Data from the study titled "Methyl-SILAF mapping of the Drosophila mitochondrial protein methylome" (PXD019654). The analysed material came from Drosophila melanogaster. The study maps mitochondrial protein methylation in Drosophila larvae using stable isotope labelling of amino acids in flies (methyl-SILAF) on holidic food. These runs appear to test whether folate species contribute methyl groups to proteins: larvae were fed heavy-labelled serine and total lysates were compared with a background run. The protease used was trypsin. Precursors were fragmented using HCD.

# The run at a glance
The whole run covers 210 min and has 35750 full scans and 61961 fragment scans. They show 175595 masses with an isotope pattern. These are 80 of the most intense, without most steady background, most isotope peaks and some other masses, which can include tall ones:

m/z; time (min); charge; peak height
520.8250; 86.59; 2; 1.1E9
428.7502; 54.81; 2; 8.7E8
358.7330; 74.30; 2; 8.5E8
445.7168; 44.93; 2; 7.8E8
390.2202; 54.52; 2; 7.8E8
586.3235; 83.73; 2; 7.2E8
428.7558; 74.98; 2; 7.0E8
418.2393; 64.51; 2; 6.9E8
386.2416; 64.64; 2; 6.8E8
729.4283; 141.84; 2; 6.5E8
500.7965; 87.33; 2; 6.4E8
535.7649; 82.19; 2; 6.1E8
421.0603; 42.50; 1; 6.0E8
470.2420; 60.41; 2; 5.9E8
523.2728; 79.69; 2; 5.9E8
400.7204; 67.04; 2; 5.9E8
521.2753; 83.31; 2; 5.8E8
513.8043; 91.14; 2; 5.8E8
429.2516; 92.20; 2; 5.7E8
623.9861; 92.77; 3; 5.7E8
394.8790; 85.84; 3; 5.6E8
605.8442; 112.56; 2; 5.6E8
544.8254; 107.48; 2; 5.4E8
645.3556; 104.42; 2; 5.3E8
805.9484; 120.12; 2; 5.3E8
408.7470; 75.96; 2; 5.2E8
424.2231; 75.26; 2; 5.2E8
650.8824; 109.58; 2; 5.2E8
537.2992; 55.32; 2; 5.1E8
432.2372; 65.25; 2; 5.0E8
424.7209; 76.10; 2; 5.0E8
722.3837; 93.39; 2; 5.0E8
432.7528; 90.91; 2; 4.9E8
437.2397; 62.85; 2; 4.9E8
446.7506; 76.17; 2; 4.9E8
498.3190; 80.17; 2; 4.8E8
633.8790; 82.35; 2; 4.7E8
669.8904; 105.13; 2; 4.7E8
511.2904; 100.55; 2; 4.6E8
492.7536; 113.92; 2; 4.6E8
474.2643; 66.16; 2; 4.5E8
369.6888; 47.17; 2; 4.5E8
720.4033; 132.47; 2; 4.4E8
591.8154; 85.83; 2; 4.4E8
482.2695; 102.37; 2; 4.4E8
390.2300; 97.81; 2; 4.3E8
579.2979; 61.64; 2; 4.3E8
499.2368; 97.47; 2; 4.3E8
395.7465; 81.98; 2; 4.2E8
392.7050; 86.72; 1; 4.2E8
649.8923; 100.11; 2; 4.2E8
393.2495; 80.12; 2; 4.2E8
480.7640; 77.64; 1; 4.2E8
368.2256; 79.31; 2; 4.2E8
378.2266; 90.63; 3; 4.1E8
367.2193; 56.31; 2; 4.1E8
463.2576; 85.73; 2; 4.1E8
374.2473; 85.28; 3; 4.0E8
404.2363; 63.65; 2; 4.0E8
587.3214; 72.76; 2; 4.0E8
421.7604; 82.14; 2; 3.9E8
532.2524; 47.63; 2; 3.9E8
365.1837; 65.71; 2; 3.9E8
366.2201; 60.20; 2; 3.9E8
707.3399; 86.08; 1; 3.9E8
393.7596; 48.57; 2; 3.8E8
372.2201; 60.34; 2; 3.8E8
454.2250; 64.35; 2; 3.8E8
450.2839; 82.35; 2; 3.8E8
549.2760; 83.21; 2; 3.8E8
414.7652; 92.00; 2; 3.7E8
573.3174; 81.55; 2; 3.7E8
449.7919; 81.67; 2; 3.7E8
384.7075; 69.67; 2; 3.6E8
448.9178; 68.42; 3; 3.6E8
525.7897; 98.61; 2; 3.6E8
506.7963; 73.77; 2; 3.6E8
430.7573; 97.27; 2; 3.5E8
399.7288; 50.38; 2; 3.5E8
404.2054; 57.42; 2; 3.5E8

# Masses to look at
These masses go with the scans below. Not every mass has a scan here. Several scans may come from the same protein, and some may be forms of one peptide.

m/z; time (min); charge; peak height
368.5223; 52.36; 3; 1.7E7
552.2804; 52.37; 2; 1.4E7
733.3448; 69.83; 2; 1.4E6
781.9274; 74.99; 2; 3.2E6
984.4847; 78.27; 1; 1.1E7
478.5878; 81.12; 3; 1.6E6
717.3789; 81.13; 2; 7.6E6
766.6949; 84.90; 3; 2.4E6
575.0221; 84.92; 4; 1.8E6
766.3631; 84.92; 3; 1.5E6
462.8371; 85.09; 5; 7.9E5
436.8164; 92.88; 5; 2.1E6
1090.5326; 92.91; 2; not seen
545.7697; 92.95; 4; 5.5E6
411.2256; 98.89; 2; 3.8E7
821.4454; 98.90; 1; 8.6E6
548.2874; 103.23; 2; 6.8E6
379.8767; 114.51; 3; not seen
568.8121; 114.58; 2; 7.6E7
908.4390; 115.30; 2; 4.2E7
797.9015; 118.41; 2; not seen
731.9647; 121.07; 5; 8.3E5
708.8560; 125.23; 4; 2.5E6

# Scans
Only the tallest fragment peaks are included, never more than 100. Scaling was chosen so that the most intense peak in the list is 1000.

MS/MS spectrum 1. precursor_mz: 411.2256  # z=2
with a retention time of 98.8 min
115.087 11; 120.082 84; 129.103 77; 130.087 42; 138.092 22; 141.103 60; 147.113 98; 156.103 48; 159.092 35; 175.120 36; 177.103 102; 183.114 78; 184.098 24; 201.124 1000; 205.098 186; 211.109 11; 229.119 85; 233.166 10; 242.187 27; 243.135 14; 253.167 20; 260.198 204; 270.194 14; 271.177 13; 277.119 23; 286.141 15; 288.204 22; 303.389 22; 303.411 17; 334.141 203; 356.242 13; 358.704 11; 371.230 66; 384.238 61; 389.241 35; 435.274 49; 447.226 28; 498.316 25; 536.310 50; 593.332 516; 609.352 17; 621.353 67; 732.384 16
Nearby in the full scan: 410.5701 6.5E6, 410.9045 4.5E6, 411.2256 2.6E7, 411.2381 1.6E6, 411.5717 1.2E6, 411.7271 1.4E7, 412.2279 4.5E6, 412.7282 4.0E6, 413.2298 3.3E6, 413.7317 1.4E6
Ions assigned: y1 = 147.11, y2 = 260.20, y3 = 389.24, y4 = 536.31, y5 = 593.33, b2 = 229.12, b3 = 286.14, y1-18 = 129.10, y1-17 = 130.09, y2-18 = 242.19, y3-18 = 371.23, b2-18 = 211.11, a2 = 201.12, int. GF-28 = 177.10, int. GF = 205.10, int. EL = 243.14, int. FE = 277.12, int. GFE = 334.14, int. LGFE = 447.23, immonium F = 120.08
Putative peptide: DLGFELK
Posterior probability: 99%
From: Persulfide dioxygenase ETHE1, mitochondrial (CG30022;CG30023, Q86PD3)

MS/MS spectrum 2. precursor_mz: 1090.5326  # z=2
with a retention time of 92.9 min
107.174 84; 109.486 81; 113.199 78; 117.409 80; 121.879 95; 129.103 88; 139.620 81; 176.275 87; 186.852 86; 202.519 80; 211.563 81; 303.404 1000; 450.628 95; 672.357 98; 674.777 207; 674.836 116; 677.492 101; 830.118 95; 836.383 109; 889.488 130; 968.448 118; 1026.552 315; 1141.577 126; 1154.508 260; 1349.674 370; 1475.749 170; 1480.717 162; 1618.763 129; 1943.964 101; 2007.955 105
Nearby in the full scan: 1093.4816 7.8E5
Ions assigned: y8 = 889.49, y9 = 1026.55, y10 = 1141.58, y12 = 1349.67, y13 = 1480.72, b8 = 968.45, b10 = 1154.51
Putative peptide: YAINTHMHADHITGSGWLR
Posterior probability: 90%
From: Persulfide dioxygenase ETHE1, mitochondrial (CG30022;CG30023, Q86PD3)

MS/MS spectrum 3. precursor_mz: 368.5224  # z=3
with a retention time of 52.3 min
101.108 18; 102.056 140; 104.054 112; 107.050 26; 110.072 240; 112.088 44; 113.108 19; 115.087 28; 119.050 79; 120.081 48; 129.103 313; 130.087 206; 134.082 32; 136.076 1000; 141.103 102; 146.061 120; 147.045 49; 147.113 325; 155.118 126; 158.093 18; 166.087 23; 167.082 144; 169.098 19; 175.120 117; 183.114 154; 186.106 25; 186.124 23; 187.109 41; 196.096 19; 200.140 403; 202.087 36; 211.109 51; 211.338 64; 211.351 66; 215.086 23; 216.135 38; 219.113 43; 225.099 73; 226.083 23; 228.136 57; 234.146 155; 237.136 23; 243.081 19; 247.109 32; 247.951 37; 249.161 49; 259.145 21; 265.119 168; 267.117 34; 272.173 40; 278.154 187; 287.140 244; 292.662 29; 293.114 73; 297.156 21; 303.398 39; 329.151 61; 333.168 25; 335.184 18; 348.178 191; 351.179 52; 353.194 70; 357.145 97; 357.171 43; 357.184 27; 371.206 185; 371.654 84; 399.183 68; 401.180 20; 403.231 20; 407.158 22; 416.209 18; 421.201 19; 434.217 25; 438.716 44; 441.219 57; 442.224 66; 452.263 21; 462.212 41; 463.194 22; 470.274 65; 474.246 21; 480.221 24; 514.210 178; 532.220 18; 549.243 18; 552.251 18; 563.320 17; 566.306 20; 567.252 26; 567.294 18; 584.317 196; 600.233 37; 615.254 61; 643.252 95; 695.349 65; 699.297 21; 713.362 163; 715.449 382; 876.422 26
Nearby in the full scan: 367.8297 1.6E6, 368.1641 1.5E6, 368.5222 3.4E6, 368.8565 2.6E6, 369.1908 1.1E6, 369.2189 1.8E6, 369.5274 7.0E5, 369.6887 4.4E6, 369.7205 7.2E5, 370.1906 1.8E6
Ions assigned: y1 = 147.11, y2 = 234.15, y3 = 371.21, y3^2 = 186.11, y4 = 470.27, y5 = 584.32, y5^2 = 292.66, y6 = 713.36, y6^2 = 357.18, y7 = 876.42, y7^2 = 438.72, b2 = 228.14, y1-18 = 129.10, y1-17 = 130.09, y2-18 = 216.14, y3-18 = 353.19, y4-18 = 452.26, y5-18 = 566.31, y5-17 = 567.29, y6-18 = 695.35, y6-18^2 = 348.18, b2-17 = 211.11, a2 = 200.14, int. HS = 225.10, int. VH = 237.14, int. YE-28 = 265.12, int. YE = 293.11, int. NVH = 351.18, int. YEN = 407.16, int. ENVH = 480.22, immonium K = 101.11, immonium E = 102.06, immonium H = 110.07, immonium Y = 136.08
Putative peptide: NLYENVHSK
Posterior probability: 99%
From: Persulfide dioxygenase ETHE1, mitochondrial (CG30022;CG30023, Q86PD3)

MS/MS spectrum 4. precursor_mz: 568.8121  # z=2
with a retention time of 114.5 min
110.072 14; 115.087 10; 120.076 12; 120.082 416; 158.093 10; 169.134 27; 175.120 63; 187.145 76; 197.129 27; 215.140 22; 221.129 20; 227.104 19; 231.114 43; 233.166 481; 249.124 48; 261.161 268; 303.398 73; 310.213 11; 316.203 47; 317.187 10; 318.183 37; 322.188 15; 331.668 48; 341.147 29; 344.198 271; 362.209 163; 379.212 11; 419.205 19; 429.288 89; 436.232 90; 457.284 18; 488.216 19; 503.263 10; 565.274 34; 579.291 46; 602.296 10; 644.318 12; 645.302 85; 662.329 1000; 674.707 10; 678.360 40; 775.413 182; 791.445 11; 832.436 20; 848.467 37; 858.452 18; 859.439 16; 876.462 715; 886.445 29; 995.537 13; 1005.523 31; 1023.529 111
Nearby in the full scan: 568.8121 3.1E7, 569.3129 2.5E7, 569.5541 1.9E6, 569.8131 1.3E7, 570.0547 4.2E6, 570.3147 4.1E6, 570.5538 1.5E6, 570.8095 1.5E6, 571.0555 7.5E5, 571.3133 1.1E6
Ions assigned: y1 = 175.12, y2 = 322.19, y3 = 436.23, y4 = 565.27, y5 = 662.33, y5^2 = 331.67, y6 = 775.41, y7 = 876.46, y8 = 1023.53, b2 = 261.16, b3 = 362.21, y1-17 = 158.09, y3-17 = 419.21, y5-18 = 644.32, y5-17 = 645.30, y7-18 = 858.45, y7-17 = 859.44, y8-18 = 1005.52, y8-18^2 = 503.26, b3-18 = 344.20, b4-18 = 457.28, a2 = 233.17, int. TL-28 = 187.15, int. TL-18 = 197.13, int. TL = 215.14, int. FT-28 = 221.13, int. PE = 227.10, int. FT-18 = 231.11, int. FT = 249.12, int. PEN = 341.15, int. PENF = 488.22, immonium F = 120.08
Putative peptide: IFTLPENFR
Posterior probability: 99%
From: Persulfide dioxygenase ETHE1, mitochondrial (CG30022;CG30023, Q86PD3)

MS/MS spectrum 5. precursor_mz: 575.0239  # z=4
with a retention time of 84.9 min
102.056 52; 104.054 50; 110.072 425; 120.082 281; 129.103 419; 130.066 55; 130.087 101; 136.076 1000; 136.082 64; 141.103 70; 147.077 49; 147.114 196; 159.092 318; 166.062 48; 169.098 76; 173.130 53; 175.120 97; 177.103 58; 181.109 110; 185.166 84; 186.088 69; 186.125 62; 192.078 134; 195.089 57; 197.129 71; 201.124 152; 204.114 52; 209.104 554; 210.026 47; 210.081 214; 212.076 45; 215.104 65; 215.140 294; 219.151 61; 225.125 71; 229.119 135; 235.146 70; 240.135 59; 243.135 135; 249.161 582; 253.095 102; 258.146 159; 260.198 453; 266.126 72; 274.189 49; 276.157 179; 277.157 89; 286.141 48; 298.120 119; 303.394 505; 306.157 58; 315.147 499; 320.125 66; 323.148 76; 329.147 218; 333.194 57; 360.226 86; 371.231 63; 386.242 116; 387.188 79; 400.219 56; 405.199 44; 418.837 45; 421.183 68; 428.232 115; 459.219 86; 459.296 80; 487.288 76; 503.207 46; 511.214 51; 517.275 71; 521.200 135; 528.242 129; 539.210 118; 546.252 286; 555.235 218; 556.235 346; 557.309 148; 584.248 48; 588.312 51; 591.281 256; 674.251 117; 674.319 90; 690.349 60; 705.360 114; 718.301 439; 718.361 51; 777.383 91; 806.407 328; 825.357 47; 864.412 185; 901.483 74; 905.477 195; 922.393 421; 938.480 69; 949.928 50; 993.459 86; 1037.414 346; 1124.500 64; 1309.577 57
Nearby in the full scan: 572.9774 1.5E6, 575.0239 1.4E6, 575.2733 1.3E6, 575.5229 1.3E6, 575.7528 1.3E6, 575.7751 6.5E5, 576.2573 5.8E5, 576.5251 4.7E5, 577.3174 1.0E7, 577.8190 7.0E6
Ions assigned: y1 = 147.11, y2 = 276.16, y3 = 405.20, y4 = 591.28, y5 = 690.35, y6 = 777.38, y7 = 864.41, y8 = 993.46, y9 = 1124.50, y11 = 1309.58, b2 = 277.16, y1-18 = 129.10, y1-17 = 130.09, y2-18 = 258.15, y3-18 = 387.19, a2 = 249.16, int. PAH = 306.16, int. PAHD = 421.18, int. PAHDY = 584.25, immonium E = 102.06, immonium M = 104.05, immonium H = 110.07, immonium Y = 136.08, immonium W = 159.09
Putative peptide: IYPAHDYKGQMESSVWEEK
Posterior probability: 99%
From: Persulfide dioxygenase ETHE1, mitochondrial (CG30022;CG30023, Q86PD3)

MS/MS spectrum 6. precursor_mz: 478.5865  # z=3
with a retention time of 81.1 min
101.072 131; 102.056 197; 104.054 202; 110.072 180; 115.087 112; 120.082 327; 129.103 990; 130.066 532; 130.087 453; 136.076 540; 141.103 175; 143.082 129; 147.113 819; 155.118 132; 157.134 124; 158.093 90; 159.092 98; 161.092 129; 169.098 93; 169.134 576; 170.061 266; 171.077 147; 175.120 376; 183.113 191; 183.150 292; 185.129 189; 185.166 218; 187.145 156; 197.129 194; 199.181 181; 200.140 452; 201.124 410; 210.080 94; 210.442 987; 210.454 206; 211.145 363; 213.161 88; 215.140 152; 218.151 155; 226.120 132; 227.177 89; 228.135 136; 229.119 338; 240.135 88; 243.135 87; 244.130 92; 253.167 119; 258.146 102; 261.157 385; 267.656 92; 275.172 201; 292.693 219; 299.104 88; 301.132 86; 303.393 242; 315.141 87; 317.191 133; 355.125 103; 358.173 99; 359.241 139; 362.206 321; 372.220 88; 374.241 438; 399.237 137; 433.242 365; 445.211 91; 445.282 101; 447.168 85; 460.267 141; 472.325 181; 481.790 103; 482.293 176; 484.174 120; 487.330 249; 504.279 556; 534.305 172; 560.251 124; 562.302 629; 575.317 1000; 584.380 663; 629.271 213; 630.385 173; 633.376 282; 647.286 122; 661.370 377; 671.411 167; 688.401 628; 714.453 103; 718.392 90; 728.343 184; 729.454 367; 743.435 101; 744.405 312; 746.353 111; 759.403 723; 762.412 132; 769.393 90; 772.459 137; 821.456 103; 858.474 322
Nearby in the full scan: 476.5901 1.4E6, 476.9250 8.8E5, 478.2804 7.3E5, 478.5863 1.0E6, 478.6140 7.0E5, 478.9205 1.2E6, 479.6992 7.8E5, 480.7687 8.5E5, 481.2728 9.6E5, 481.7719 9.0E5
Ions assigned: y1 = 147.11, y2 = 218.15, y3 = 275.17, y4 = 362.21, y5 = 433.24, y6 = 504.28, y7 = 575.32, y8 = 688.40, b2 = 215.14, b5 = 560.25, b6 = 647.29, b7 = 746.35, y1-18 = 129.10, y1-17 = 130.09, y2-18 = 200.14, y2-17 = 201.12, y3-17 = 258.15, y6-17^2 = 244.13, b2-18 = 197.13, b6-18 = 629.27, b7-18 = 728.34, a2 = 187.15, int. TGC[Carbamidomethyl]Q = 447.17, immonium Q = 101.07
Putative peptide: LTGC[Carbamidomethyl]QSVIAAASGAK
Posterior probability: 99%
From: Persulfide dioxygenase ETHE1, mitochondrial (CG30022;CG30023, Q86PD3)
Likely interfering peptide: LREYVTSPIINK (3+), giving y2 = 261.16, y3 = 374.24, b3 = 399.24, b4 = 562.30, y5 = 584.38, b5 = 661.37, y6 = 671.41, y7 = 772.46

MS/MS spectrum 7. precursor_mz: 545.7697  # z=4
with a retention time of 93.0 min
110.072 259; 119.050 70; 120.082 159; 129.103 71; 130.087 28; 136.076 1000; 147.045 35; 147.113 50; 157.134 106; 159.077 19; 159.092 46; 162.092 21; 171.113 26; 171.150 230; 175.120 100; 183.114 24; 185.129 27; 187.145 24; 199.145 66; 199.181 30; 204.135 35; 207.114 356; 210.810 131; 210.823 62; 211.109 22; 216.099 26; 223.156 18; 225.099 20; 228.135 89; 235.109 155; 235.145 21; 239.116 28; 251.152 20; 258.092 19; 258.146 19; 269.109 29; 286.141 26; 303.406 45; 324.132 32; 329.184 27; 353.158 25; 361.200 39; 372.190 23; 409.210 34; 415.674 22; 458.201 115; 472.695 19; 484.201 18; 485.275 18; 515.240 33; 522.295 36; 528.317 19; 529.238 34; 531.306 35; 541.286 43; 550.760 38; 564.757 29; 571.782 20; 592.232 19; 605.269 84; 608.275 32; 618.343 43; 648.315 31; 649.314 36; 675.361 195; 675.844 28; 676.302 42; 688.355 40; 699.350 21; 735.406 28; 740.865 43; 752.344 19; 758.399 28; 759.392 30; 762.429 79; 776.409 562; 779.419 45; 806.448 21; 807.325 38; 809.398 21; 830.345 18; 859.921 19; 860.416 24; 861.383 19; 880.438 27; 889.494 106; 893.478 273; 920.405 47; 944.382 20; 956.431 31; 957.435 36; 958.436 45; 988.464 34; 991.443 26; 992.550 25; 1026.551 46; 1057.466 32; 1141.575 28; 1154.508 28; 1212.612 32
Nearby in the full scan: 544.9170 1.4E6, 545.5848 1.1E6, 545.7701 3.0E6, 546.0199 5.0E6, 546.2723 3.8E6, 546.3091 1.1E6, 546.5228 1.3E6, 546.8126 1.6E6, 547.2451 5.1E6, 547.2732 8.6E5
Same neutral mass as scan 2, at another charge and at about the same time. The peaks in common include that scan's b10, y8, y9 and y10.
Ions assigned: y1 = 175.12, y4 = 531.31, y5 = 618.34, y6 = 675.36, y7 = 776.41, y8 = 889.49, y9 = 1026.55, y10 = 1141.58, y11 = 1212.61, y13^2 = 740.87, y14^2 = 809.40, y15^2 = 859.92, b2 = 235.11, b10 = 1154.51, y7-18 = 758.40, a2 = 207.11, int. AI-28 = 157.13, int. TG = 159.08, int. AI = 185.13, int. NT = 216.10, int. HI-28 = 223.16, int. IN = 228.14, int. TH = 239.12, int. HI = 251.15, int. HM = 269.11, int. HAD = 324.13, int. INT = 329.18, int. NTH = 353.16, int. NTHM = 484.20, immonium H = 110.07, immonium Y = 136.08, immonium W = 159.09, y15^2 isotope = 860.42
Putative peptide: YAINTHMHADHITGSGWLR
Posterior probability: 99%
From: Persulfide dioxygenase ETHE1, mitochondrial (CG30022;CG30023, Q86PD3)

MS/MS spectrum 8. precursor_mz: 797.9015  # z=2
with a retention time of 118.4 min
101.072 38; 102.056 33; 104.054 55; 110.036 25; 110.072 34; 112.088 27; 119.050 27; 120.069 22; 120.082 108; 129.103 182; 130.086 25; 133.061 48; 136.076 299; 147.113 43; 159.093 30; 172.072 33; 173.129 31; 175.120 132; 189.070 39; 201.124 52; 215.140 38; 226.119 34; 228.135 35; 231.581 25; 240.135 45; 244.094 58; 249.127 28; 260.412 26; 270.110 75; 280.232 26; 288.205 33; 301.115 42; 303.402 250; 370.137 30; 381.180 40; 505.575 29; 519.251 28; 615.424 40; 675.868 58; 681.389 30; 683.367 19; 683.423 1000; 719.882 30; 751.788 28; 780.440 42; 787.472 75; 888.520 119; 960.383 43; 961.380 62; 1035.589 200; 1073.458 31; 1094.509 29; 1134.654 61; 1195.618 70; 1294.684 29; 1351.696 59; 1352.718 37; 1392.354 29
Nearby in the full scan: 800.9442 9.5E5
Ions assigned: y1 = 175.12, y2 = 288.21, y5 = 615.42, y7 = 787.47, y8 = 888.52, y9 = 1035.59, y10 = 1134.65, y11 = 1294.68, y12 = 1351.70, b2 = 244.09, b3 = 301.12, immonium Q = 101.07, immonium R-17 = 112.09, immonium F = 120.08
Putative peptide: DQGC[Carbamidomethyl]VFTGDTLLIR
Posterior probability: 99%
From: Persulfide dioxygenase ETHE1, mitochondrial (CG30022;CG30023, Q86PD3)

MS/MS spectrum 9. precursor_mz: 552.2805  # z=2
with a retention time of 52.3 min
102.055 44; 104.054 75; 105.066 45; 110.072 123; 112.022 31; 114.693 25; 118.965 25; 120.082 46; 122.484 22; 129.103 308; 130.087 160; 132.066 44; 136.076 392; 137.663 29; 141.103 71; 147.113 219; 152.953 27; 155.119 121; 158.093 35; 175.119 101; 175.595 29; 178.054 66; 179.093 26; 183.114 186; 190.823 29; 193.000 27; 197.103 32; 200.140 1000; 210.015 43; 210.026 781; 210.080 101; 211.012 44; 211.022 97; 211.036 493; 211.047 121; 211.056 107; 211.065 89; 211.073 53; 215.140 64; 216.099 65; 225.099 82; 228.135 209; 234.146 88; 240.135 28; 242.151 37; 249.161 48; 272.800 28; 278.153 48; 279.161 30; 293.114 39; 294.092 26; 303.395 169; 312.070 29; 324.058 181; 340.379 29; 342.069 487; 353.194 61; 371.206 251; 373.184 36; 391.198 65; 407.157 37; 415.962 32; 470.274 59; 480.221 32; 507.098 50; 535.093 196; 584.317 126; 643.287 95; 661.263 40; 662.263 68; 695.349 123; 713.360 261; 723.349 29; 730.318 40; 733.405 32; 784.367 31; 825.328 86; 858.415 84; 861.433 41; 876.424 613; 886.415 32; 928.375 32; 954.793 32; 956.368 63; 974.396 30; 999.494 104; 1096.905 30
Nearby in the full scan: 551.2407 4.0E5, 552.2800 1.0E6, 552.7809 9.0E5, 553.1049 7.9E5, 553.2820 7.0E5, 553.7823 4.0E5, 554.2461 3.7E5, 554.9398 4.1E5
Same neutral mass as scan 3, in a different charge state and at about the same time. The peaks in common include that scan's b2, y1, y2, y3, y4, y5, y6 and y7.
Ions assigned: y1 = 147.11, y2 = 234.15, y3 = 371.21, y4 = 470.27, y5 = 584.32, y6 = 713.36, y7 = 876.42, b2 = 228.14, b3 = 391.20, y1-18 = 129.10, y1-17 = 130.09, y3-18 = 353.19, y6-18 = 695.35, y7-18 = 858.42, a2 = 200.14, int. YEN = 407.16, int. ENVH = 480.22, immonium E = 102.06, immonium H = 110.07, immonium Y = 136.08
Putative peptide: NLYENVHSK
Posterior probability: 99%
From: Persulfide dioxygenase ETHE1, mitochondrial (CG30022;CG30023, Q86PD3)

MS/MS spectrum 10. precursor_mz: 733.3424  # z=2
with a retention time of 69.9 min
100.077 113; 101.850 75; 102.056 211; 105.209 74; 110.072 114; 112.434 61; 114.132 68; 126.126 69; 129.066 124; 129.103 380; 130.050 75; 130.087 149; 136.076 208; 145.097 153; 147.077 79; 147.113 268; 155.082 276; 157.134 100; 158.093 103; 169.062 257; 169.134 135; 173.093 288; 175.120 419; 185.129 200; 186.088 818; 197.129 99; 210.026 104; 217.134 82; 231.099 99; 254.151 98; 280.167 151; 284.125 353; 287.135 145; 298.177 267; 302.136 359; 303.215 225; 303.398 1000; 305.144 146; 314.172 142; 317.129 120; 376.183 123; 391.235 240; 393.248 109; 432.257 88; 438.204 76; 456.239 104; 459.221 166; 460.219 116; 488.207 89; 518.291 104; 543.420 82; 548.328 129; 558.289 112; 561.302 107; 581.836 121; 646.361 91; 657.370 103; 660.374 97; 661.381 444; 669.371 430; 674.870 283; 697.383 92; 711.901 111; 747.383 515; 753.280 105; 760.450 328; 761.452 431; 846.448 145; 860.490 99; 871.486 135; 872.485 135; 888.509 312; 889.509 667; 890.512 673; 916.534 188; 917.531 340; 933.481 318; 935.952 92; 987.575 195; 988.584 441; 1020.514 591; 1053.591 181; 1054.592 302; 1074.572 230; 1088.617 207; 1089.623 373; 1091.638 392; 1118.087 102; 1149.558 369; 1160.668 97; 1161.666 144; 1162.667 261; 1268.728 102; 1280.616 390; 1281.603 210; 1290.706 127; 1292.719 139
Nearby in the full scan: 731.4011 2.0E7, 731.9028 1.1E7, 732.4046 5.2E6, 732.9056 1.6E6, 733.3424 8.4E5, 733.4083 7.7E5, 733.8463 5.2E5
Ions assigned: y1 = 175.12, y2 = 303.22, y3 = 432.26, y4 = 561.30, y5 = 747.38, y6 = 846.45, y7 = 933.48, y8 = 1020.51, y9 = 1149.56, b2 = 186.09, b3 = 317.13, b2-17 = 169.06, a2 = 158.09, int. SSVW = 460.22, immonium E = 102.06
Putative peptide: GQMESSVWEEKR
Posterior probability: 99%
From: Persulfide dioxygenase ETHE1, mitochondrial (CG30022;CG30023, Q86PD3)

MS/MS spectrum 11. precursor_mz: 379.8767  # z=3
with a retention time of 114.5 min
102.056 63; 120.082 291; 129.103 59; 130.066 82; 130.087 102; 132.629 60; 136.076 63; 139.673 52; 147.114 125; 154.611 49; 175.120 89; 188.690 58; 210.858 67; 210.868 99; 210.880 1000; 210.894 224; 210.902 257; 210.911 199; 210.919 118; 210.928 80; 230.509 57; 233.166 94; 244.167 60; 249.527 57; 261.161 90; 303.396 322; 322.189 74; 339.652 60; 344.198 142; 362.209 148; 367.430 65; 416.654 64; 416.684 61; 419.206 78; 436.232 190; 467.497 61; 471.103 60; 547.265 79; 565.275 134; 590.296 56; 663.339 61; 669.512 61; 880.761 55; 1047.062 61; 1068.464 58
Ions assigned: y1 = 175.12, y2 = 322.19, y3 = 436.23, y4 = 565.28, b2 = 261.16, b3 = 362.21, y3-17 = 419.21, y4-18 = 547.27, b3-18 = 344.20, a2 = 233.17, immonium E = 102.06, immonium F = 120.08
Putative peptide: IFTLPENFR via the M+1 peak
Posterior probability: 99%
From: Persulfide dioxygenase ETHE1, mitochondrial (CG30022;CG30023, Q86PD3)

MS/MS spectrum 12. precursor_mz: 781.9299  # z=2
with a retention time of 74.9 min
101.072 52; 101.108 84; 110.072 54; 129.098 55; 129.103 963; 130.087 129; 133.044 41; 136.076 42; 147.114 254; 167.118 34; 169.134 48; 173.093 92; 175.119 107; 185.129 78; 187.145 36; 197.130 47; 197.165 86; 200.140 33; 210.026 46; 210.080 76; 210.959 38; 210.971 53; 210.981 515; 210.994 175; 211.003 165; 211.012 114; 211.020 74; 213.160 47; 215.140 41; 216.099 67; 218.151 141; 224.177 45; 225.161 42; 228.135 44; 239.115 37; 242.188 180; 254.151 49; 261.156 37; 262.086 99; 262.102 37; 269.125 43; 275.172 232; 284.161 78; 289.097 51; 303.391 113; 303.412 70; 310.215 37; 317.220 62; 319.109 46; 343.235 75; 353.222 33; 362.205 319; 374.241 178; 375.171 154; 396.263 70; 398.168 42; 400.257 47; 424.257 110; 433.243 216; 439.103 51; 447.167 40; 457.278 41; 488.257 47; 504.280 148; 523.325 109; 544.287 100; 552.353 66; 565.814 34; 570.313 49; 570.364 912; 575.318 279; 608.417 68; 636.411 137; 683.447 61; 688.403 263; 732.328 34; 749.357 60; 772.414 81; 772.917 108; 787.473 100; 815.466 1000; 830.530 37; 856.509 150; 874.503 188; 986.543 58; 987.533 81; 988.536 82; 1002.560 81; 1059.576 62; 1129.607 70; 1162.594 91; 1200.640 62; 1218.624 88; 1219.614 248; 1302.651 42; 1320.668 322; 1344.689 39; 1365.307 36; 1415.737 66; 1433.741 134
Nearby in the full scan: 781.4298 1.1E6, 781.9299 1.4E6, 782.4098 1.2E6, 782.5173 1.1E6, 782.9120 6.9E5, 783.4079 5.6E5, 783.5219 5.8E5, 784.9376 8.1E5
Ions assigned: y1 = 147.11, y2 = 218.15, y3 = 275.17, y4 = 362.21, y5 = 433.24, y6 = 504.28, y7 = 575.32, y8 = 688.40, y9 = 787.47, y10 = 874.50, y11 = 1002.56, y12 = 1162.59, y13 = 1219.61, y14 = 1320.67, y15 = 1433.74, b2 = 242.19, b3 = 343.24, b4 = 400.26, b9 = 987.53, b11 = 1129.61, b12 = 1200.64, b14 = 1344.69, b15 = 1415.74, y1-18 = 129.10, y1-17 = 130.09, y2-18 = 200.14, y14-18 = 1302.65, b2-18 = 224.18, b2-17 = 225.16, a1 = 101.11, precursor-18^2 = 772.41, precursor-17^2 = 772.92, int. ASG = 216.10, int. TGC[Carbamidomethyl] = 319.11, int. TGC[Carbamidomethyl]Q = 447.17, immonium Q = 101.07, immonium C(cam) = 133.04, b9 isotope = 988.54
Putative peptide: KLTGC[Carbamidomethyl]QSVIAAASGAK via the M+1 peak
Posterior probability: 99%
From: Persulfide dioxygenase ETHE1, mitochondrial (CG30022;CG30023, Q86PD3)

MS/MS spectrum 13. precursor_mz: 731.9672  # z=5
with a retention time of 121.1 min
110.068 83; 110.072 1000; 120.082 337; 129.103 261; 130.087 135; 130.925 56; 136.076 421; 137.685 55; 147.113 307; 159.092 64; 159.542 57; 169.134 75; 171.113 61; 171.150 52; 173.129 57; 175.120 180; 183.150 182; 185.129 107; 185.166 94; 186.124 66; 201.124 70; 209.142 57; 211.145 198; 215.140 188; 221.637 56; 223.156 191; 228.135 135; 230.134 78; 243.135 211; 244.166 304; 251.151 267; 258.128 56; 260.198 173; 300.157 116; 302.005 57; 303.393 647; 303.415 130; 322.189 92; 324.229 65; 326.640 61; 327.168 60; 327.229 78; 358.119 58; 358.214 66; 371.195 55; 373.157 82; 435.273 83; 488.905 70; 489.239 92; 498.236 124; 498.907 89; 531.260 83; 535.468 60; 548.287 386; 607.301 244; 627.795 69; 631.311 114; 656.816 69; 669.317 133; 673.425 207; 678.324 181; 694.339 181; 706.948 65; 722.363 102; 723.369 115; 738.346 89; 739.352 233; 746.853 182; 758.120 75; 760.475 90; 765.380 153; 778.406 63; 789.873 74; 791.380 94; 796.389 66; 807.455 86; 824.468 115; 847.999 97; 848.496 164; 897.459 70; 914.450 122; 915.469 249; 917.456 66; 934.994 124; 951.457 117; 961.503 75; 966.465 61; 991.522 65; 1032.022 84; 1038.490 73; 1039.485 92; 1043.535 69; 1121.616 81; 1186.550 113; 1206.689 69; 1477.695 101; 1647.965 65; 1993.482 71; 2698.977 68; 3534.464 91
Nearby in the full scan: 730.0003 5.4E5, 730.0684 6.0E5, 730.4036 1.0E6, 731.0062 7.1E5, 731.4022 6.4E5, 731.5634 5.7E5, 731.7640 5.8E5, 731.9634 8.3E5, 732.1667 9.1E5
Ions assigned: y1 = 147.11, y2 = 260.20, y7 = 914.45, y13 = 1477.70, y13^2 = 739.35, y14^2 = 789.87, y17^2 = 917.46, b2 = 251.15, b11^2 = 627.80, b12^2 = 678.32, b13^2 = 746.85, b13^3 = 498.24, b14^2 = 796.39, b14^3 = 531.26, b16^3 = 607.30, y1-18 = 129.10, y1-17 = 130.09, y18-17^2 = 966.47, b12-18^2 = 669.32, b13-17^2 = 738.35, a2 = 223.16, int. IDA = 300.16, int. ATPG = 327.17, int. DALA = 371.20, immonium H = 110.07, immonium F = 120.08, immonium Y = 136.08
Putative peptide: HLNEGDRIDFGTHVIDALATPGHTNGC[Carbamidomethyl]MTYVIK via the M+3 peak
Posterior probability: 90%
From: Persulfide dioxygenase ETHE1, mitochondrial (CG30022;CG30023, Q86PD3)

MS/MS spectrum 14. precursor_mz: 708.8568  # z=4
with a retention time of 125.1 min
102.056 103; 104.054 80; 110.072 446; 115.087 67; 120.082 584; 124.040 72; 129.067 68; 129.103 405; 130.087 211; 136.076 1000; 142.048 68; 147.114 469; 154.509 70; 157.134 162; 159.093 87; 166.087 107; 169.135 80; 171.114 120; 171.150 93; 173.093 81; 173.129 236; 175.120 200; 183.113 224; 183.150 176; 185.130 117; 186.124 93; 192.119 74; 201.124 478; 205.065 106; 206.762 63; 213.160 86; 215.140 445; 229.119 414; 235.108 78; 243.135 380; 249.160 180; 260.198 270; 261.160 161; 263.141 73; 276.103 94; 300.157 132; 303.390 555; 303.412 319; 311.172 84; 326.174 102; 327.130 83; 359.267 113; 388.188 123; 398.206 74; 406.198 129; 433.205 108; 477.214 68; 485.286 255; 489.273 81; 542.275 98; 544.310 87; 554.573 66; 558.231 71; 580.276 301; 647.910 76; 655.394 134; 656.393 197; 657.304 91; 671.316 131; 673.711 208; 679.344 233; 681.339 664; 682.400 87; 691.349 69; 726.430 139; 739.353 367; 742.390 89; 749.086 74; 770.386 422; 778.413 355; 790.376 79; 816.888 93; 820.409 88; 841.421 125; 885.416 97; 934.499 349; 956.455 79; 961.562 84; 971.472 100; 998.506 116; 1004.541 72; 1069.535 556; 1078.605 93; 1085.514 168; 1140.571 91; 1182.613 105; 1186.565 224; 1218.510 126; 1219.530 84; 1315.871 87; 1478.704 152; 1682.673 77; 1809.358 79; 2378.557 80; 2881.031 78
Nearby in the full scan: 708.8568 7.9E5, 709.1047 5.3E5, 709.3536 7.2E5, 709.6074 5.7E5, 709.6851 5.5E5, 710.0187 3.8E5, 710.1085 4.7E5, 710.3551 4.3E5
Ions assigned: y1 = 147.11, y2 = 260.20, y3 = 359.27, y8 = 971.47, y9 = 1085.51, y10 = 1186.57, y13^2 = 739.35, b2 = 229.12, b4 = 433.21, b6 = 671.32, b7 = 770.39, b9 = 998.51, b10 = 1069.54, b11 = 1182.61, y1-18 = 129.10, y1-17 = 130.09, y15-17^2 = 816.89, y21-18^2 = 1140.57, a2 = 201.12, a7 = 742.39, int. IDA = 300.16, immonium M = 104.05, immonium H = 110.07, immonium F = 120.08, immonium Y = 136.08
Putative peptide: IDFGTHVIDALATPGHTNGC[Carbamidomethyl]MTYVIK via the M+1 peak
Posterior probability: 99%
From: Persulfide dioxygenase ETHE1, mitochondrial (CG30022;CG30023, Q86PD3)

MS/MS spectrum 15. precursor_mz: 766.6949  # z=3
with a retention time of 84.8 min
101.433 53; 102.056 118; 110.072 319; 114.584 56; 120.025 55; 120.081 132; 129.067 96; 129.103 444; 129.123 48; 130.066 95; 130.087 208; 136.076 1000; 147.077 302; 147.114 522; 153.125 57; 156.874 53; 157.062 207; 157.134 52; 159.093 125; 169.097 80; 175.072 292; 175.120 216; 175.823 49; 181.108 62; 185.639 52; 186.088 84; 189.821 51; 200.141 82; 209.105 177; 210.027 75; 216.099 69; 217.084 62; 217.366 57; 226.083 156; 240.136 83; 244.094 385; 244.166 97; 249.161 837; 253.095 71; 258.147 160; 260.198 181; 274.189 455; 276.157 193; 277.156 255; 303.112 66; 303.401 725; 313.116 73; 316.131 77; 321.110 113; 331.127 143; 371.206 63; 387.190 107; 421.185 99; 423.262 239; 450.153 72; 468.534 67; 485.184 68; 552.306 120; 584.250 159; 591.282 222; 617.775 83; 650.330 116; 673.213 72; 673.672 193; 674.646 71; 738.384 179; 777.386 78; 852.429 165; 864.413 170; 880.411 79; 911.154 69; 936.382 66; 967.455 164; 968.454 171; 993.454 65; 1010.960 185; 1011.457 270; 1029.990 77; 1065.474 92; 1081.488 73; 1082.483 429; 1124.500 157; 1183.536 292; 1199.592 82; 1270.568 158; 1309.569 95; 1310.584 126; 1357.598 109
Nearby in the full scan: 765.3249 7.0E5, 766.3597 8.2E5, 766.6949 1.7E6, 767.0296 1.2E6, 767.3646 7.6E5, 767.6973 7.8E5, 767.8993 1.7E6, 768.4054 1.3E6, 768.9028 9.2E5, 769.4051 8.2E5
Ions assigned: y1 = 147.11, y2 = 276.16, y4 = 591.28, y6 = 777.39, y7 = 864.41, y8 = 993.45, y9 = 1124.50, y11 = 1309.57, y17^2 = 1010.96, b2 = 277.16, b17^2 = 1011.46, y1-18 = 129.10, y1-17 = 130.09, y2-18 = 258.15, y2-17^2 = 130.07, y3-18 = 387.19, y10-18^2 = 617.78, a2 = 249.16, int. PAHD = 421.19, int. PAHDY = 584.25, immonium E = 102.06, immonium H = 110.07, immonium Y = 136.08, immonium W = 159.09, y11 isotope = 1310.58
Putative peptide: IYPAHDYKGQMESSVWEEK via the M+1 peak
Posterior probability: 99%
From: Persulfide dioxygenase ETHE1, mitochondrial (CG30022;CG30023, Q86PD3)

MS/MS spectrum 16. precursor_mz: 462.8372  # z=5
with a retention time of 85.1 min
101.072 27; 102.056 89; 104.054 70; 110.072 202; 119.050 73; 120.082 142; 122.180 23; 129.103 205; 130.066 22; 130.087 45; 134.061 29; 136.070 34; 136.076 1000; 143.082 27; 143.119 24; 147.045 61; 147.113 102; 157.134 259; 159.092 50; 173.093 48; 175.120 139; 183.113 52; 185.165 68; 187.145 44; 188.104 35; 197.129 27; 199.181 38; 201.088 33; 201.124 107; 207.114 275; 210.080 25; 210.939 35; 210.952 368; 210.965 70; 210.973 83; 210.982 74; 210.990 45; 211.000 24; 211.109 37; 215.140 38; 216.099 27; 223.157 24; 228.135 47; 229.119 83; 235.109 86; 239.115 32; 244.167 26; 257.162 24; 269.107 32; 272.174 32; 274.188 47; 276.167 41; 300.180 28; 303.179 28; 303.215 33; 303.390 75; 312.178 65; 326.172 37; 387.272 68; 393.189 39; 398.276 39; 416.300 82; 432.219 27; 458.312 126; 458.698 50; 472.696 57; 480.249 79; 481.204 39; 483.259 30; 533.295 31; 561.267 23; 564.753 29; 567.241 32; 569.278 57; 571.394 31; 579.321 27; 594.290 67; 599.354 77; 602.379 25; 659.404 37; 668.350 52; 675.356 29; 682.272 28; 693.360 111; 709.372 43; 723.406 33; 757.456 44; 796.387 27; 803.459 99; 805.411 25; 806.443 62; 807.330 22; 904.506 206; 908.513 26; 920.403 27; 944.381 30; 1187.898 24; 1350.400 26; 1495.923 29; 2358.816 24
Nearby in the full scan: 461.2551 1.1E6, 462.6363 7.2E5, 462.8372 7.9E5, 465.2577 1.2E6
Ions assigned: y1 = 147.11, y2 = 303.22, y3 = 416.30, y4 = 602.38, y5 = 659.40, y7 = 803.46, y8 = 904.51, b2 = 235.11, y1-18 = 129.10, y1-17 = 130.09, y14-17^2 = 796.39, a2 = 207.11, immonium M = 104.05, immonium H = 110.07, immonium Y = 136.08, immonium W = 159.09
Putative peptide: YAINTHMHADHITGSGWLRK via the M+2 peak
Posterior probability: 90%
From: Persulfide dioxygenase ETHE1, mitochondrial (CG30022;CG30023, Q86PD3)

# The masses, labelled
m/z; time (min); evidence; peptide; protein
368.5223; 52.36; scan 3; NLYENVHSK; Persulfide dioxygenase ETHE1, mitochondrial (Q86PD3)
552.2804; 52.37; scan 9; NLYENVHSK; Persulfide dioxygenase ETHE1, mitochondrial (Q86PD3)
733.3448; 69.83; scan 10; GQMESSVWEEKR; Persulfide dioxygenase ETHE1, mitochondrial (Q86PD3)
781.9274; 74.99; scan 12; KLTGC[Carbamidomethyl]QSVIAAASGAK via the M+1 peak; Persulfide dioxygenase ETHE1, mitochondrial (Q86PD3)
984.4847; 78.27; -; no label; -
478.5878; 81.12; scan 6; LTGC[Carbamidomethyl]QSVIAAASGAK; Persulfide dioxygenase ETHE1, mitochondrial (Q86PD3)
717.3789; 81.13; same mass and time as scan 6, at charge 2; LTGC[Carbamidomethyl]QSVIAAASGAK; Persulfide dioxygenase ETHE1, mitochondrial (Q86PD3)
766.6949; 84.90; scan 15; IYPAHDYKGQMESSVWEEK via the M+1 peak; Persulfide dioxygenase ETHE1, mitochondrial (Q86PD3)
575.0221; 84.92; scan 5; IYPAHDYKGQMESSVWEEK; Persulfide dioxygenase ETHE1, mitochondrial (Q86PD3)
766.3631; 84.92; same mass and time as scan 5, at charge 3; IYPAHDYKGQMESSVWEEK; Persulfide dioxygenase ETHE1, mitochondrial (Q86PD3)
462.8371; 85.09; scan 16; YAINTHMHADHITGSGWLRK via the M+2 peak; Persulfide dioxygenase ETHE1, mitochondrial (Q86PD3)
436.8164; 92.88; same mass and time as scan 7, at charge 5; YAINTHMHADHITGSGWLR; Persulfide dioxygenase ETHE1, mitochondrial (Q86PD3)
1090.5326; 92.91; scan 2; YAINTHMHADHITGSGWLR; Persulfide dioxygenase ETHE1, mitochondrial (Q86PD3)
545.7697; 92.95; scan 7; YAINTHMHADHITGSGWLR; Persulfide dioxygenase ETHE1, mitochondrial (Q86PD3)
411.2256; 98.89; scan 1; DLGFELK; Persulfide dioxygenase ETHE1, mitochondrial (Q86PD3)
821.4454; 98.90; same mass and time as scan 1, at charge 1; DLGFELK; Persulfide dioxygenase ETHE1, mitochondrial (Q86PD3)
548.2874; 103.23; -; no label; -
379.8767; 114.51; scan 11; IFTLPENFR via the M+1 peak; Persulfide dioxygenase ETHE1, mitochondrial (Q86PD3)
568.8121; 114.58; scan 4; IFTLPENFR; Persulfide dioxygenase ETHE1, mitochondrial (Q86PD3)
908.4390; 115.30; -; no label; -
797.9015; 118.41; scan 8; DQGC[Carbamidomethyl]VFTGDTLLIR; Persulfide dioxygenase ETHE1, mitochondrial (Q86PD3)
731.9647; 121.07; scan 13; HLNEGDRIDFGTHVIDALATPGHTNGC[Carbamidomethyl]MTYVIK via the M+3 peak; Persulfide dioxygenase ETHE1, mitochondrial (Q86PD3)
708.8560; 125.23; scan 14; IDFGTHVIDALATPGHTNGC[Carbamidomethyl]MTYVIK via the M+1 peak; Persulfide dioxygenase ETHE1, mitochondrial (Q86PD3)

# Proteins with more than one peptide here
- Scans 1, 2, 3, 4, 5, 6, 7, 8, 9, 10, 11, 12, 13, 14, 15 and 16: 12 peptides of Persulfide dioxygenase ETHE1, mitochondrial (CG30022;CG30023, Q86PD3). These scans cover residues 92-133, 137-183 and 197-234 of its 279 residues.